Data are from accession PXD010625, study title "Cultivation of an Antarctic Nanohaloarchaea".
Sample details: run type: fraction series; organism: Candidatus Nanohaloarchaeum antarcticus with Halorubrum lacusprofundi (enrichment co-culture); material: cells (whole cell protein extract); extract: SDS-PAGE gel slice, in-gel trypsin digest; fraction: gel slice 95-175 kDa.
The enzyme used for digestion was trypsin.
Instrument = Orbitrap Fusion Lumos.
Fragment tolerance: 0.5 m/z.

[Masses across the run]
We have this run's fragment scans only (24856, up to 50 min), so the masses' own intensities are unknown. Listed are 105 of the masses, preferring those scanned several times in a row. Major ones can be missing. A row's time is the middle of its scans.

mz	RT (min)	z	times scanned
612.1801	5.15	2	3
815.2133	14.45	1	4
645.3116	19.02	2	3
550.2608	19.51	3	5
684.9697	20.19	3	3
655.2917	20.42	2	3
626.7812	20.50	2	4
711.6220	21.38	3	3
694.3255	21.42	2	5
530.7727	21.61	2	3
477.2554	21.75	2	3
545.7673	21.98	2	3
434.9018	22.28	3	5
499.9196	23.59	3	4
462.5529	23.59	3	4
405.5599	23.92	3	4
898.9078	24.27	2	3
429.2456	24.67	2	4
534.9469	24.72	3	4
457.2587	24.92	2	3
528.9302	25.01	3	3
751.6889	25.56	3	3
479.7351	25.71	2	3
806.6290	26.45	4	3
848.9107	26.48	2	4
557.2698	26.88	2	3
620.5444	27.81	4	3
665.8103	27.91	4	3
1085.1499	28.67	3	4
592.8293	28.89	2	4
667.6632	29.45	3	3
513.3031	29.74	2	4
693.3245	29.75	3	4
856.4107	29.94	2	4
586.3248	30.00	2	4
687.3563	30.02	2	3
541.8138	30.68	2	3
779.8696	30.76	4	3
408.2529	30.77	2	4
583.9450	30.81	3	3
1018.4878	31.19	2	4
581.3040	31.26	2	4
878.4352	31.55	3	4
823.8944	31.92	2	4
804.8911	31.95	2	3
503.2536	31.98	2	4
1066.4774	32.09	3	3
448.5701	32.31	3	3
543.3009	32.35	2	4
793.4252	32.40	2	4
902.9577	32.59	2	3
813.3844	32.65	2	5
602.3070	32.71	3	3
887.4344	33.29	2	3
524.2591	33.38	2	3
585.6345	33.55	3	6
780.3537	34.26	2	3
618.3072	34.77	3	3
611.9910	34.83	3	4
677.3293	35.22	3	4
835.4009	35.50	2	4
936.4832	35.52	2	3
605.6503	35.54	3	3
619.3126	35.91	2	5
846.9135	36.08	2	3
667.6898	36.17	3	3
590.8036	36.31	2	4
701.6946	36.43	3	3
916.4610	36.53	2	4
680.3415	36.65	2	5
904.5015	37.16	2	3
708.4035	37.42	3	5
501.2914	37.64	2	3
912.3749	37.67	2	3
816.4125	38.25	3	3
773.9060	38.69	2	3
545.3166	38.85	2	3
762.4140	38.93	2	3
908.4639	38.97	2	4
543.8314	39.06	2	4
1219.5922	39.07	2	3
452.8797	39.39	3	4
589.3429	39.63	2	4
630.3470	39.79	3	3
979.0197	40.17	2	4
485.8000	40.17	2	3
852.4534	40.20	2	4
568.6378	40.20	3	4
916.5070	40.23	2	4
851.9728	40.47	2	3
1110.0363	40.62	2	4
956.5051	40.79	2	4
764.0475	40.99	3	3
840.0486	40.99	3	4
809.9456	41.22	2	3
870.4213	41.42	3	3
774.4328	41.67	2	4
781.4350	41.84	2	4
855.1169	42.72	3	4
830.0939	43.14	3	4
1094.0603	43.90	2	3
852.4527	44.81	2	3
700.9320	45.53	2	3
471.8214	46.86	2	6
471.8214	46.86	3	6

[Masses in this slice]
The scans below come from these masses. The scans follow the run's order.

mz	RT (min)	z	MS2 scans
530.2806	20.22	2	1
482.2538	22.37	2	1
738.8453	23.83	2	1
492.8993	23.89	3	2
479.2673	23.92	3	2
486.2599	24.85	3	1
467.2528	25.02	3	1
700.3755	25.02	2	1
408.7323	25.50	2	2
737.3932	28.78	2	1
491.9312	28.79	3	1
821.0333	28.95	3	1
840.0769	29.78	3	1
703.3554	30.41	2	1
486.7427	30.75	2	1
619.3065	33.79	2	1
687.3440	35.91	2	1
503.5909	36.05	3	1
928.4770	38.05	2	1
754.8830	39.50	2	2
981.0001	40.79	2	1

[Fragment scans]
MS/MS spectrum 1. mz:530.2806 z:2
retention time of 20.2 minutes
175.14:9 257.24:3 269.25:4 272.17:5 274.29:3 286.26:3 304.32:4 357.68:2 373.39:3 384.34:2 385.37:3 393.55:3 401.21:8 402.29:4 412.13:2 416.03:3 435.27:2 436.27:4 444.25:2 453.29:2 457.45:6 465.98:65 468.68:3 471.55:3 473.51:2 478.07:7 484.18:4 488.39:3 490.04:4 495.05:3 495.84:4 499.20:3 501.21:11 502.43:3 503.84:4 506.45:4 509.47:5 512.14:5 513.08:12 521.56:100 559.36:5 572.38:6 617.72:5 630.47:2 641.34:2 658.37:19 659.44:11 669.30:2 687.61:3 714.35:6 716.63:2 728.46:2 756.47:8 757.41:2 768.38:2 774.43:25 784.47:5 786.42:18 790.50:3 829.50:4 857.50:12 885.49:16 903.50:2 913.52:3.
What it could be:
1) ERDSAVQVR [very strong]
Fragment matches: y1 = 175.14, y2 = 274.29, y3 = 402.29, y4 = 501.21, y5 = 572.38, y6 = 659.44, y7 = 774.43, y8++ = 465.98, b2 = 286.26, b3 = 401.21, b4 = 488.39, b5 = 559.36, b6 = 658.37, b7 = 786.42, b8 = 885.49, y2-NH3 = 257.24, y7-H2O = 756.47, y8-NH3 = 913.52, b2-NH3 = 269.25, b7-H2O = 768.38, a8 = 857.50, parent-H2O++ = 521.56

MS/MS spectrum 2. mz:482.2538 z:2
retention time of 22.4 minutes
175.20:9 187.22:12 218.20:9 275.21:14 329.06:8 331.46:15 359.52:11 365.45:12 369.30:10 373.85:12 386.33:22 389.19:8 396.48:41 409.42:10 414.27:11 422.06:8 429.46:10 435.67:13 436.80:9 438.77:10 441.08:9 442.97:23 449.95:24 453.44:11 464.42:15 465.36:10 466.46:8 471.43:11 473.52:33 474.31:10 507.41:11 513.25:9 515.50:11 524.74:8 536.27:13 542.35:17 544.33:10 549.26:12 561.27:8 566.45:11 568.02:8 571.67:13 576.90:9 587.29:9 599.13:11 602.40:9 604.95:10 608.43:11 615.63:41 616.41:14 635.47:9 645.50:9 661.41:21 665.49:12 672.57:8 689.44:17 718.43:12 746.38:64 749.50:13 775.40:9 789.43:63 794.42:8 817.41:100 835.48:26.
What it could be:
1) GDRVNFGAK [very strong]
Fragment matches: y2 = 218.20, y3 = 275.21, y5 = 536.27, y6 = 635.47, y7++ = 396.48, b3 = 329.06, b5 = 542.35, b6 = 689.44, b7 = 746.38, b8 = 817.41, parent-H2O++ = 473.52

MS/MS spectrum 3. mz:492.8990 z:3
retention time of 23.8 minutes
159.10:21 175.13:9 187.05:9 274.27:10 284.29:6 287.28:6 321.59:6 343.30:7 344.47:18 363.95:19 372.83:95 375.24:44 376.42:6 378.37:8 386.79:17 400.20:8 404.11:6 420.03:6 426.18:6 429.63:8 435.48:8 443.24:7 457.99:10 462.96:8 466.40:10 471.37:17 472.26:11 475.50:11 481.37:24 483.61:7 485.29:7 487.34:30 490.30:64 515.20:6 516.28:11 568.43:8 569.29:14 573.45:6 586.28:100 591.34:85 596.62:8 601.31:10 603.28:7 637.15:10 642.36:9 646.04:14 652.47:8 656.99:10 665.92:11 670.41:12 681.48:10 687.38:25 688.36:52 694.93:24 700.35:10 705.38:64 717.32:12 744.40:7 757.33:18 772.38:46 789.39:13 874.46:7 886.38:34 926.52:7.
What it could be:
1) ADRQDWNTDTVR [very strong]
Fragment matches: y1 = 175.13, y2 = 274.27, y3 = 375.24, y4 = 490.30, y5 = 591.34, y6 = 705.38, y10++ = 646.04, b2 = 187.05, b3 = 343.30, b4 = 471.37, b5 = 586.28, b6 = 772.38, b6++ = 386.79, b7 = 886.38, y6-H2O = 687.38, y6-NH3 = 688.36, y7-NH3 = 874.46, b5-NH3 = 569.29, b8-H2O++ = 485.29, a4 = 443.24, immonium W = 159.10, y3 isotope = 376.42

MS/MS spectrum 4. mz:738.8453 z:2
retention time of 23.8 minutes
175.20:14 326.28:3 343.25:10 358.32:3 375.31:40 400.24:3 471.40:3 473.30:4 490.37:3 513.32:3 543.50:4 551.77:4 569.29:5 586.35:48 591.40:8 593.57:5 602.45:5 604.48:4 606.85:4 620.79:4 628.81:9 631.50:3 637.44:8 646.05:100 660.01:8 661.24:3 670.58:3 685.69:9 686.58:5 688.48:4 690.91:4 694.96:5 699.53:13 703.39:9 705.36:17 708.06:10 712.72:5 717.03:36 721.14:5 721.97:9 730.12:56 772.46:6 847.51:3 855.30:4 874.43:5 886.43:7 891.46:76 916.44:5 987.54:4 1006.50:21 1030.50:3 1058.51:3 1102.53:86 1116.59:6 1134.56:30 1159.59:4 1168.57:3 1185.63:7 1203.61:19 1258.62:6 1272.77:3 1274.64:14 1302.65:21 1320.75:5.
Same neutral mass as scan 3, at another charge and at about the same time. Recurring here: that scan's b6, b7, y1, y3, y4, y5, y6 and y10++.
What it could be:
1) ADRQDWNTDTVR [very strong]
Fragment matches: y1 = 175.20, y3 = 375.31, y4 = 490.37, y5 = 591.40, y6 = 705.36, y7 = 891.46, y8 = 1006.50, y9 = 1134.56, y10++ = 646.05, y11++ = 703.39, b3 = 343.25, b4 = 471.40, b5 = 586.35, b6 = 772.46, b7 = 886.43, b8 = 987.54, b9 = 1102.53, b10 = 1203.61, b11 = 1302.65, y3-NH3 = 358.32, y4-NH3 = 473.30, y6-NH3 = 688.48, y7-NH3 = 874.43, y9-H2O = 1116.59, y10-H2O = 1272.77, b3-NH3 = 326.28, b5-NH3 = 569.29, b10-H2O = 1185.63, a11 = 1274.64, parent-H2O++ = 730.12

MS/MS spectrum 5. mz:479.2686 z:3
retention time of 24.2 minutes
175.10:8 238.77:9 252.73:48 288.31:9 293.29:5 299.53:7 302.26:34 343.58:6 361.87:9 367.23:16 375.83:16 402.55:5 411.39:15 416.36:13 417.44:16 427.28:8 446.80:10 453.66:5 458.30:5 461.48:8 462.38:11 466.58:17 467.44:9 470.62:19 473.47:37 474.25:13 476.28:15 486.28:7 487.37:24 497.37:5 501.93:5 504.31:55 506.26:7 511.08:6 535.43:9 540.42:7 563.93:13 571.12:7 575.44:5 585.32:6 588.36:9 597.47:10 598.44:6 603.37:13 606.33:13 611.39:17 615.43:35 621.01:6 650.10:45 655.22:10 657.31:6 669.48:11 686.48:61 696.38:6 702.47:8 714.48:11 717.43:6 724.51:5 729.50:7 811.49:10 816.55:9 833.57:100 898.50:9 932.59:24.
What it could be:
1) HSAAHVFAQALKR [very strong]
Fragment matches: y1 = 175.10, y3 = 416.36, y4 = 487.37, y5 = 615.43, y6 = 686.48, y7 = 833.57, y7++ = 417.44, y8 = 932.59, y9++ = 535.43, y10++ = 571.12, y11++ = 606.33, y12++ = 650.10, b4 = 367.23, b5 = 504.31, b5++ = 252.73, b6 = 603.37, b6++ = 302.26, b7++ = 375.83, b8++ = 411.39, y5-H2O = 597.47, y6-NH3 = 669.48, y7-NH3 = 816.55, b5-H2O = 486.28, b6-H2O = 585.32, b6-H2O++ = 293.29, b10-H2O++ = 501.93, a5 = 476.28, parent-H2O+++ = 473.47

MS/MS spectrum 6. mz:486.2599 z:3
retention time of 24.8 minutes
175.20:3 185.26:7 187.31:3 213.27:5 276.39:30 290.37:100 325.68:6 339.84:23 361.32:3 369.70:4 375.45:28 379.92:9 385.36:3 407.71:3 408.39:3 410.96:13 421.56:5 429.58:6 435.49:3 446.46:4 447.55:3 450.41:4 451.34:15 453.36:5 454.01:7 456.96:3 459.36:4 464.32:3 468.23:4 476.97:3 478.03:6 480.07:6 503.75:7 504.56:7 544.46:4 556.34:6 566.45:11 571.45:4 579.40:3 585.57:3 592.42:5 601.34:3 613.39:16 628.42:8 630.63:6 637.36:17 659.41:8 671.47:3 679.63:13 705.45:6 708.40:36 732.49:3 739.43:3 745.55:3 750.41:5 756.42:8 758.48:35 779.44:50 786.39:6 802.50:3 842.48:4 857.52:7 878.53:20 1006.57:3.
What it could be:
1) VREH[+57.0215]VAAADYLR [moderate]
2) VRE[+57.0215]HVAAADYLR [very weak]
Positional isomers that this scan does not fully resolve.
Fragment matches (top candidate): y1 = 175.20, y3 = 451.34, y4 = 566.45, y5 = 637.36, y6 = 708.40, y7 = 779.44, y8 = 878.53, y10++ = 601.34, y11++ = 679.63, b3 = 385.36, b4 = 579.40, b4++ = 290.37, b5++ = 339.84, b6++ = 375.45, b7++ = 410.96, b8++ = 446.46, b9 = 1006.57, b9++ = 503.75, b7-H2O = 802.50

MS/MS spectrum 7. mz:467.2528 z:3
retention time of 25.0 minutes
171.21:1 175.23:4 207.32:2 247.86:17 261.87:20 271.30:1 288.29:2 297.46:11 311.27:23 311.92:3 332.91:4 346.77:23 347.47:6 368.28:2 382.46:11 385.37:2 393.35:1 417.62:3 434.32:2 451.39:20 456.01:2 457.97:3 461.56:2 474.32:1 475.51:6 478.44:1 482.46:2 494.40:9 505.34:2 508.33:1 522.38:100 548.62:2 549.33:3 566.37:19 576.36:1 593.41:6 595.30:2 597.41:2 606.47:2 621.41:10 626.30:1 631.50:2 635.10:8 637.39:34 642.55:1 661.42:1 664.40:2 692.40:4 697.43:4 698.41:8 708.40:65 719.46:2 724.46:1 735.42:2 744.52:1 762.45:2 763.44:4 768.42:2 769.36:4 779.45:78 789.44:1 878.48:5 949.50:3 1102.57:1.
What it could be:
1) VREHVAAADYLR [very strong]
Fragment matches: y1 = 175.23, y3 = 451.39, y4 = 566.37, y5 = 637.39, y6 = 708.40, y7 = 779.45, y8 = 878.48, b3 = 385.37, b4 = 522.38, b4++ = 261.87, b5 = 621.41, b5++ = 311.27, b6 = 692.40, b6++ = 346.77, b7 = 763.44, b7++ = 382.46, b9 = 949.50, b9++ = 475.51, y4-NH3 = 549.33, b4-NH3 = 505.34, a4 = 494.40, a5 = 593.41

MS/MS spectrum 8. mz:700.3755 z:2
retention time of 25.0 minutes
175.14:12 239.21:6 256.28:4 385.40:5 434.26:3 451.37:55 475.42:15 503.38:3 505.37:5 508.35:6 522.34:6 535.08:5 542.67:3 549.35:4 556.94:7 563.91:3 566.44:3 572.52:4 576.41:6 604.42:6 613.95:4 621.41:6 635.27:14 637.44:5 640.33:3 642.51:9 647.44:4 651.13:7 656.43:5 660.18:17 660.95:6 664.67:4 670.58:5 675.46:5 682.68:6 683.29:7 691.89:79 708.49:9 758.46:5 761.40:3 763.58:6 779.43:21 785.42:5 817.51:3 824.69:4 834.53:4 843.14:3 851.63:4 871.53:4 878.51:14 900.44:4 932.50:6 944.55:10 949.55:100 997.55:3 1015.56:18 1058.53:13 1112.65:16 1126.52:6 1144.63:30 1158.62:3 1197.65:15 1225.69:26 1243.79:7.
Same neutral mass as scan 7, at another charge and at about the same time. Shared peaks include that scan's b9++, y1, y3, y4, y5, y6, y7 and y8.
What it could be:
1) VREHVAAADYLR [very strong]
Fragment matches: y1 = 175.14, y3 = 451.37, y4 = 566.44, y5 = 637.44, y6 = 708.49, y7 = 779.43, y8 = 878.51, y9 = 1015.56, y9++ = 508.35, y10 = 1144.63, b2 = 256.28, b3 = 385.40, b4 = 522.34, b5 = 621.41, b7 = 763.58, b8 = 834.53, b9 = 949.55, b9++ = 475.42, b10 = 1112.65, b11 = 1225.69, y3-NH3 = 434.26, y4-NH3 = 549.35, y7-H2O = 761.40, y9-H2O = 997.55, y10-H2O = 1126.52, b2-NH3 = 239.21, b4-NH3 = 505.37, b5-NH3 = 604.42, b6-NH3 = 675.46, b8-NH3 = 817.51, b9-NH3 = 932.50, a11 = 1197.65

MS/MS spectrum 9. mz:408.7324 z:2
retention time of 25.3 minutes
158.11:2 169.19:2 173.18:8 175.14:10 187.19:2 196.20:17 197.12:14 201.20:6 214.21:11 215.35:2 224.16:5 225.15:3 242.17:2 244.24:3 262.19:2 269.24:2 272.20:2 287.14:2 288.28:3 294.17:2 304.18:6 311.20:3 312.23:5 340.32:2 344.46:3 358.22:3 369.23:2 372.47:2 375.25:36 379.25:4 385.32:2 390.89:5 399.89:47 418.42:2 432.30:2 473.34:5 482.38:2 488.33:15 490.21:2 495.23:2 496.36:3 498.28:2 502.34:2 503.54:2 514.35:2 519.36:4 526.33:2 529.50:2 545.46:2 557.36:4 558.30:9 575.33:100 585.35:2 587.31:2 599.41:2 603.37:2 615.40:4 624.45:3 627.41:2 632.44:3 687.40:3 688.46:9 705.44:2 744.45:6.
What it could be:
1) EALQSLR [moderate]
2) SSKELPR [very weak]
The evidence is split between these peptides.
Fragment matches (top candidate): y1 = 175.14, y2 = 288.28, y3 = 375.25, y6 = 687.40, b2 = 201.20, y3-NH3 = 358.22, y5-NH3 = 599.41, b6-H2O = 624.45, a2 = 173.18, parent-H2O++ = 399.89

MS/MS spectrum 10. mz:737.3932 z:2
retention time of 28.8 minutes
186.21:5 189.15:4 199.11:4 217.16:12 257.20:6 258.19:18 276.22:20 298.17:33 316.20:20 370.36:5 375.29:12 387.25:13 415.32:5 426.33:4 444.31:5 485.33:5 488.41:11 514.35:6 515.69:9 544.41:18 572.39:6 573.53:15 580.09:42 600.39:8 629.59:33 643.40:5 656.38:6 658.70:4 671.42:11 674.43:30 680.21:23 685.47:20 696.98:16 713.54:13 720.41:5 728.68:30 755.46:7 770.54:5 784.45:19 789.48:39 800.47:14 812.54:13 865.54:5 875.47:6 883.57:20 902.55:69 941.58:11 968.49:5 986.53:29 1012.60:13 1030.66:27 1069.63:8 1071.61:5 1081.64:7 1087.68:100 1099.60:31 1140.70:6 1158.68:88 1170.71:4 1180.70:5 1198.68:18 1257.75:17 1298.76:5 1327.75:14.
What it could be:
1) DTVAGKIDGELVEK [very strong]
Fragment matches: y2 = 276.22, y3 = 375.29, y4 = 488.41, y6 = 674.43, y7 = 789.48, y8 = 902.55, y9 = 1030.66, y10 = 1087.68, y11 = 1158.68, y11++ = 580.09, y12 = 1257.75, y12++ = 629.59, y13++ = 680.21, b2 = 217.16, b3 = 316.20, b4 = 387.25, b5 = 444.31, b6 = 572.39, b7 = 685.47, b8 = 800.47, b10 = 986.53, b11 = 1099.60, b12 = 1198.68, b13 = 1327.75, y2-H2O = 258.19, y5-NH3 = 600.39, y6-H2O = 656.38, y9-H2O = 1012.60, y10-H2O = 1069.63, y11-H2O = 1140.70, b2-H2O = 199.11, b3-H2O = 298.17, b5-H2O = 426.33, b10-H2O = 968.49, b11-H2O = 1081.64, b12-H2O = 1180.70, a2 = 189.15, a11 = 1071.61, a12 = 1170.71, a6 or y10++ = 544.41, parent-H2O++ = 728.68

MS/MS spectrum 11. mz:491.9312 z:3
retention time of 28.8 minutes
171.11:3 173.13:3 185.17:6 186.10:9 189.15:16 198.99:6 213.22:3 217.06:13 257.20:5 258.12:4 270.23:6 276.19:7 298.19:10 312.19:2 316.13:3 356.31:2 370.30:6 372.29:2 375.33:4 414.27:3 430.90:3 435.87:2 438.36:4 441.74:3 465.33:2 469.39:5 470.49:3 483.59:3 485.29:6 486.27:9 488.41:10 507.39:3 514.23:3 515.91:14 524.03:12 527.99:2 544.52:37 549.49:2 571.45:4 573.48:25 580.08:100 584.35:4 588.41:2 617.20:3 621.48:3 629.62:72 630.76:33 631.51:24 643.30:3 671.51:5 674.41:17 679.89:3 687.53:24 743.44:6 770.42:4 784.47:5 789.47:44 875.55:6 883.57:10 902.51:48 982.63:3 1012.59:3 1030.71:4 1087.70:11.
Same neutral mass as scan 10, in a different charge state and at about the same time. Shared peaks include that scan's y6, y7, y8, y9, y10, y11++, y12++ and y13++.
What it could be:
1) DTVAGKIDGELVEK [very strong]
Fragment matches: y2 = 276.19, y3 = 375.33, y4 = 488.41, y6 = 674.41, y7 = 789.47, y8 = 902.51, y9 = 1030.71, y9++ = 515.91, y10 = 1087.70, y10++ = 544.52, y11++ = 580.08, y12++ = 629.62, y13++ = 679.89, b2 = 217.06, b3 = 316.13, y9-H2O = 1012.59, b3-H2O = 298.19, a2 = 189.15, parent-H2O+++ = 486.27

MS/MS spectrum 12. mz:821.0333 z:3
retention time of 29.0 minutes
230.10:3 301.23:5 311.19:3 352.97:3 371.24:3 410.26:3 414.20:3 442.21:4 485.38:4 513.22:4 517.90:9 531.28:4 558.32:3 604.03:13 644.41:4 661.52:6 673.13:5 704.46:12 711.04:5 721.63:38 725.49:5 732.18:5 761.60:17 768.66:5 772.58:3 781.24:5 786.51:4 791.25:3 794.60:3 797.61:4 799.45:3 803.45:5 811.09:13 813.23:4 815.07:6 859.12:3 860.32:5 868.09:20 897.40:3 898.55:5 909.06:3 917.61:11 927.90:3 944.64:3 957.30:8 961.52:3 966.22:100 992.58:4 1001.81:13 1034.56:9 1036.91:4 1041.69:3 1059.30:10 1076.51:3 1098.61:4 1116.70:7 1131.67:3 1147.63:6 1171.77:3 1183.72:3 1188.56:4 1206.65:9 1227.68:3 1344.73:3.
What it could be:
1) GGDDDAPVNVTVDGDTGGDFPERR [very strong]
Fragment matches: y5 = 704.46, y9 = 1034.56, y9++ = 517.90, y11 = 1206.65, y11++ = 604.03, y12++ = 661.52, y13++ = 711.04, y14++ = 761.60, y15++ = 811.09, y16++ = 868.09, y17++ = 917.61, y18++ = 966.22, y20++ = 1059.30, y21++ = 1116.70, b3 = 230.10, b6 = 531.28, b11 = 1041.69, y11-H2O = 1188.56, b6-H2O = 513.22, y19++ or b21++ = 1001.81

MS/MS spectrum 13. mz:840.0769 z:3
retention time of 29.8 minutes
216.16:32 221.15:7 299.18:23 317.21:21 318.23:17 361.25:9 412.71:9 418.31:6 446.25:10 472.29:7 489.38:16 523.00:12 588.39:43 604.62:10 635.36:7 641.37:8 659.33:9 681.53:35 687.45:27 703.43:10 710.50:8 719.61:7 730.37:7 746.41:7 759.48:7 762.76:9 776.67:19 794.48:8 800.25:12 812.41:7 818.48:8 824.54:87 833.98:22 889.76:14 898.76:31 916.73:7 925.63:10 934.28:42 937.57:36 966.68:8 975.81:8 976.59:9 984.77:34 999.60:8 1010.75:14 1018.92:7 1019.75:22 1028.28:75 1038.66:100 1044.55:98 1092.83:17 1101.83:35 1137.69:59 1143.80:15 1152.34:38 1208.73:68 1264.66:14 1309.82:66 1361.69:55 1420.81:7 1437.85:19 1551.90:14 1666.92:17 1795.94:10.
What it could be:
1) SQTFSTAEDNQTAVTIHVVQGER [very strong]
Fragment matches: y3 = 361.25, y4 = 489.38, y5 = 588.39, y6 = 687.45, y7 = 824.54, y7++ = 412.71, y8 = 937.57, y9 = 1038.66, y10 = 1137.69, y11 = 1208.73, y12 = 1309.82, y13 = 1437.85, y13++ = 719.61, y14 = 1551.90, y14++ = 776.67, y15 = 1666.92, y15++ = 833.98, y16 = 1795.94, y16++ = 898.76, y17++ = 934.28, y18++ = 984.77, y19++ = 1028.28, y20++ = 1101.83, y21++ = 1152.34, b2 = 216.16, b3 = 317.21, b17++ = 916.73, y4-NH3 = 472.29, y13-NH3 = 1420.81, y13-H2O++ = 710.50, y16-H2O++ = 889.76, y19-H2O++ = 1018.92, y20-H2O++ = 1092.83, b3-H2O = 299.18, b4-H2O = 446.25, b6-NH3 = 635.36, y21-H2O+++ or y21-NH3+++ = 762.76

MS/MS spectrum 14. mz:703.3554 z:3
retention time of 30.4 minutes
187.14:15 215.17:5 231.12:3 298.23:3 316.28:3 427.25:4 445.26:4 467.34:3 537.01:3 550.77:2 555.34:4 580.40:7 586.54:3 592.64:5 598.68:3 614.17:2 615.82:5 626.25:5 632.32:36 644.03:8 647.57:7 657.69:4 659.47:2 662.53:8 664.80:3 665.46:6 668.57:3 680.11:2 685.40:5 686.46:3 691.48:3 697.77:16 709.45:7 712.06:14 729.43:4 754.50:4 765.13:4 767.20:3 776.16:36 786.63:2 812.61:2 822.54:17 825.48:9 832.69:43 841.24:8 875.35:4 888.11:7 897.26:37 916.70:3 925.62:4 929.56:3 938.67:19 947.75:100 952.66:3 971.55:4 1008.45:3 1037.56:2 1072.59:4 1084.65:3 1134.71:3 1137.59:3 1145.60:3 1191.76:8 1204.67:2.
What it could be:
1) DVTEIKEREADLELYER [very strong]
Fragment matches: y3 = 467.34, y4 = 580.40, y5 = 709.45, y6 = 822.54, y8 = 1008.45, y9 = 1137.59, y10++ = 647.57, y11++ = 712.06, y12++ = 776.16, y13++ = 832.69, y14++ = 897.26, y15++ = 947.75, y15+++ = 632.32, b2 = 215.17, b3 = 316.28, b4 = 445.26, b8 = 971.55, b10++ = 586.54, b11++ = 644.03, b13++ = 765.13, y15-H2O++ = 938.67, b3-H2O = 298.23, b4-H2O = 427.25, a2 = 187.14, parent-H2O+++ = 697.77

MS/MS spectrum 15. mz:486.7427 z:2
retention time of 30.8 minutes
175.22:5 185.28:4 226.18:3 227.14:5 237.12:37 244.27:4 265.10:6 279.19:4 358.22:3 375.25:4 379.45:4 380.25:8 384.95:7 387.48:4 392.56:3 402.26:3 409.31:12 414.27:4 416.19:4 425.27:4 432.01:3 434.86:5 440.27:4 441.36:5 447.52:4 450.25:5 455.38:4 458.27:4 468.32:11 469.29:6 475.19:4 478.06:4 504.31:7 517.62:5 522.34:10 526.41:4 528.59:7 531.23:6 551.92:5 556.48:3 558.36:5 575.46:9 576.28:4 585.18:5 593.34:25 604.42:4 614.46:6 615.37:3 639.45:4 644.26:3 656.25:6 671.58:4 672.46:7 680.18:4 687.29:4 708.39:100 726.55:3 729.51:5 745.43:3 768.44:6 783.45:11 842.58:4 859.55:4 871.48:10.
What it could be:
1) TYDALFSR [very strong]
Fragment matches: y1 = 175.22, y3 = 409.31, y4 = 522.34, y5 = 593.34, y6 = 708.39, y7 = 871.48, b2 = 265.10, b3 = 380.25, y4-H2O = 504.31, y5-H2O = 575.46, a2 = 237.12

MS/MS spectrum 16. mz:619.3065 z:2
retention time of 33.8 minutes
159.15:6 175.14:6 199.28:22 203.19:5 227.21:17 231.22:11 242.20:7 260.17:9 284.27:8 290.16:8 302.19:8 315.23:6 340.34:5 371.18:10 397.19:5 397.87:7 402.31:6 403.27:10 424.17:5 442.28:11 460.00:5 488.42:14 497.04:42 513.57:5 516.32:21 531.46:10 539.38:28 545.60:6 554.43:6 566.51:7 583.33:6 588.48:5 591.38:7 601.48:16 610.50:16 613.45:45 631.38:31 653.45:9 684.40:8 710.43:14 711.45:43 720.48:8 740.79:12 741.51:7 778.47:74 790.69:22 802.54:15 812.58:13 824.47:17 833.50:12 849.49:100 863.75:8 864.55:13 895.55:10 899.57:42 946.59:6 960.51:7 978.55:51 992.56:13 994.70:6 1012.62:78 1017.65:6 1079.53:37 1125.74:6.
What it could be:
1) SATEAFDLIDR [very strong]
Fragment matches: y1 = 175.14, y2 = 290.16, y3 = 403.27, y4 = 516.32, y5 = 631.38, y6 = 778.47, y7 = 849.49, y8 = 978.55, y9 = 1079.53, b2 = 159.15, b3 = 260.17, y8-H2O = 960.51, y9-H2O++ = 531.46, b3-H2O = 242.20, b4-H2O = 371.18, b5-H2O = 442.28, parent-H2O++ = 610.50

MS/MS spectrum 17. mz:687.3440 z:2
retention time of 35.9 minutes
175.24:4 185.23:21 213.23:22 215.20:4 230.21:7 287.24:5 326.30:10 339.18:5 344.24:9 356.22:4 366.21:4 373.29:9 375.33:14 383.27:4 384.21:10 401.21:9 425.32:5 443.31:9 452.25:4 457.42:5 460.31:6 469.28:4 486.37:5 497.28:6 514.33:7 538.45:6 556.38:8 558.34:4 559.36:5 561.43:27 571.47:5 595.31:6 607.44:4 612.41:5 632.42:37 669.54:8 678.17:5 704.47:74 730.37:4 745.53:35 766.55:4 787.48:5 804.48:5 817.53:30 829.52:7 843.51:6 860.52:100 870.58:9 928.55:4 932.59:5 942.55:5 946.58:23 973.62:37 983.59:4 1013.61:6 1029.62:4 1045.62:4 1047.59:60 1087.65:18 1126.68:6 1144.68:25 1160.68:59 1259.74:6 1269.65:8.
What it could be:
1) DNGNIDLAWSIR [very strong]
Fragment matches: y1 = 175.24, y3 = 375.33, y4 = 561.43, y5 = 632.42, y6 = 745.53, y7 = 860.52, y8 = 973.62, y9 = 1087.65, y10 = 1144.68, b2 = 230.21, b3 = 287.24, b4 = 401.21, b5 = 514.33, y7-NH3 = 843.51, y10-H2O = 1126.68, b2-NH3 = 213.23, b4-H2O = 383.27, b4-NH3 = 384.21, b5-NH3 = 497.28, b6-NH3 = 612.41, a5 = 486.37, y6++ or a4 = 373.29

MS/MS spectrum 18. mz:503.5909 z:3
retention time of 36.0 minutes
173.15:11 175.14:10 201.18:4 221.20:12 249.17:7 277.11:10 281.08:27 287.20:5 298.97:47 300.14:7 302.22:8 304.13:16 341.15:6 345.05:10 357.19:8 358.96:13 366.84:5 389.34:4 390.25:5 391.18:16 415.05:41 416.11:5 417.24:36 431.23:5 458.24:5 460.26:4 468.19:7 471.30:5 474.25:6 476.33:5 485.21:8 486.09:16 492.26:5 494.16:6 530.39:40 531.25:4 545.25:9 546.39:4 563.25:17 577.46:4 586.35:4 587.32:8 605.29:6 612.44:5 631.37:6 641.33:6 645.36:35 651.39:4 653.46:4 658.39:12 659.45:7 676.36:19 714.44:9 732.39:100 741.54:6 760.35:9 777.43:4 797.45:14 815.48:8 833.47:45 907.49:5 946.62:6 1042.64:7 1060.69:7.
What it could be:
1) ATFENLTSDLIER [very strong]
Fragment matches: y1 = 175.14, y2 = 304.13, y3 = 417.24, y4 = 530.39, y5 = 645.36, y6 = 732.39, y6++ = 366.84, y7 = 833.47, y8 = 946.62, y9 = 1060.69, b2 = 173.15, b5 = 563.25, b6 = 676.36, b7 = 777.43, b7++ = 389.34, y2-NH3 = 287.20, y7-H2O = 815.48, b3-H2O = 302.22, b4-H2O = 431.23, b5-H2O = 545.25, b6-H2O = 658.39, b7-NH3 = 760.35, y4 isotope = 531.25

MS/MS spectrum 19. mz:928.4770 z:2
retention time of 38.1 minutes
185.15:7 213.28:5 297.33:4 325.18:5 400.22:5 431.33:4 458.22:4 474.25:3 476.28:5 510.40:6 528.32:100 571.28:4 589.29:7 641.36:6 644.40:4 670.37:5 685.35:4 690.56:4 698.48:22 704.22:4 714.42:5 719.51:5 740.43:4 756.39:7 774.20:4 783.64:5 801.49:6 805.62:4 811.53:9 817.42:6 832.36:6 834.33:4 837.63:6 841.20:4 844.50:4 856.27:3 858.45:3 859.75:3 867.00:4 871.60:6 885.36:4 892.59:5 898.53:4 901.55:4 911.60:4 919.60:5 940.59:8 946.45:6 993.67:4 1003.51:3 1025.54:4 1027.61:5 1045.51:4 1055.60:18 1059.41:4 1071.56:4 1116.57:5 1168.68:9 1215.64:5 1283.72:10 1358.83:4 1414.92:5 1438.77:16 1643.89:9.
What it could be:
1) VLGGDMDLDEIGIPGGIGK [very strong]
Fragment matches: y5 = 431.33, y6 = 528.32, y7 = 641.36, y8 = 698.48, y9 = 811.53, y10 = 940.59, y11 = 1055.60, y12 = 1168.68, y13 = 1283.72, y17 = 1643.89, b2 = 213.28, b8 = 801.49, b10 = 1045.51, b12 = 1215.64, y6-H2O = 510.40, b7-H2O = 670.37, b9-H2O = 898.53, b10-H2O = 1027.61, a2 = 185.15, parent-H2O++ = 919.60

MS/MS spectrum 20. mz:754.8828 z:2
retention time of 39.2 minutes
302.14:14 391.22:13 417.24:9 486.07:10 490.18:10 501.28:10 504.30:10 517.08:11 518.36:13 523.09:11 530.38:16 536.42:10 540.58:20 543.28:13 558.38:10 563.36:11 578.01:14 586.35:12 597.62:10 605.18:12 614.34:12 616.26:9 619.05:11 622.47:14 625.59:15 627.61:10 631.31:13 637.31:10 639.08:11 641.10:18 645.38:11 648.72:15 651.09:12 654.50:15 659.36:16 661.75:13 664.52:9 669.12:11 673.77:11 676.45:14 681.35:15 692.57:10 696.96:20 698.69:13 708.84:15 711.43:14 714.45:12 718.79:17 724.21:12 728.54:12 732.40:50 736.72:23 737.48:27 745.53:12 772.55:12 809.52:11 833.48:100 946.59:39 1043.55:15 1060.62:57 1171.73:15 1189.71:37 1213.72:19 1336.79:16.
Same neutral mass as scan 18, at another charge, but 3 min later. Recurring here: that scan's b5, b6, y4, y5, y6, y7, y8 and y9.
What it could be:
1) ATFENLTSDLIER [very strong]
Fragment matches: y4 = 530.38, y5 = 645.38, y6 = 732.40, y7 = 833.48, y8 = 946.59, y9 = 1060.62, y10 = 1189.71, y11 = 1336.79, y11++ = 669.12, b5 = 563.36, b6 = 676.45, y6-H2O = 714.45, y9-NH3 = 1043.55, b3-H2O = 302.14, b6-NH3 = 659.36, y3 or y7++ = 417.24

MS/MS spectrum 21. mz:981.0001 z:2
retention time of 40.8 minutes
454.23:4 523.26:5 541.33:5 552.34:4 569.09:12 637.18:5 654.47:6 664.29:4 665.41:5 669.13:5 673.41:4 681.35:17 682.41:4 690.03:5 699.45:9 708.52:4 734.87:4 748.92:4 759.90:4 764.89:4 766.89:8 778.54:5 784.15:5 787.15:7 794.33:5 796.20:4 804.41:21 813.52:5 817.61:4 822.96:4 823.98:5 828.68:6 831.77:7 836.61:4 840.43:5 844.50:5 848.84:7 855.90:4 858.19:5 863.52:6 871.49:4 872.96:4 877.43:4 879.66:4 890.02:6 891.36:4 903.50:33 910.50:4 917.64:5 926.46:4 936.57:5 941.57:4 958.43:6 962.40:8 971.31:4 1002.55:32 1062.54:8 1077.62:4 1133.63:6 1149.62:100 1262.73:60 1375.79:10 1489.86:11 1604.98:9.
What it could be:
1) ENLDNLIFVVNC[+57.0215]NLQR [very strong]
Fragment matches: y6 = 804.41, y7 = 903.50, y8 = 1002.55, y9 = 1149.62, y10 = 1262.73, y11 = 1375.79, y12 = 1489.86, y13 = 1604.98, b6 = 699.45, y5-NH3 = 673.41, b4-H2O = 454.23, b5-NH3 = 569.09, b6-H2O = 681.35, b8-H2O = 941.57

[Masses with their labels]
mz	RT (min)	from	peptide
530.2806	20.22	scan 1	ERDSAVQVR
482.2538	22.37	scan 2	GDRVNFGAK
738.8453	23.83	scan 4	ADRQDWNTDTVR
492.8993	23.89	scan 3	ADRQDWNTDTVR
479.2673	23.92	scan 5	HSAAHVFAQALKR
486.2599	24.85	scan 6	VREH[+57.0215]VAAADYLR (site uncertain)
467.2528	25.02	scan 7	VREHVAAADYLR
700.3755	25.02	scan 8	VREHVAAADYLR
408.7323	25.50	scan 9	EALQSLR (uncertain)
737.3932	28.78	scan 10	DTVAGKIDGELVEK
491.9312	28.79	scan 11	DTVAGKIDGELVEK
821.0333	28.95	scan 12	GGDDDAPVNVTVDGDTGGDFPERR
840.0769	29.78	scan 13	SQTFSTAEDNQTAVTIHVVQGER
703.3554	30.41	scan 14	DVTEIKEREADLELYER
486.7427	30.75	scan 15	TYDALFSR
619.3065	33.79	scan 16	SATEAFDLIDR
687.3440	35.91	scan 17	DNGNIDLAWSIR
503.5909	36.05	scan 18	ATFENLTSDLIER
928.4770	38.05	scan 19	VLGGDMDLDEIGIPGGIGK
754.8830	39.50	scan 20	ATFENLTSDLIER
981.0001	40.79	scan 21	ENLDNLIFVVNC[+57.0215]NLQR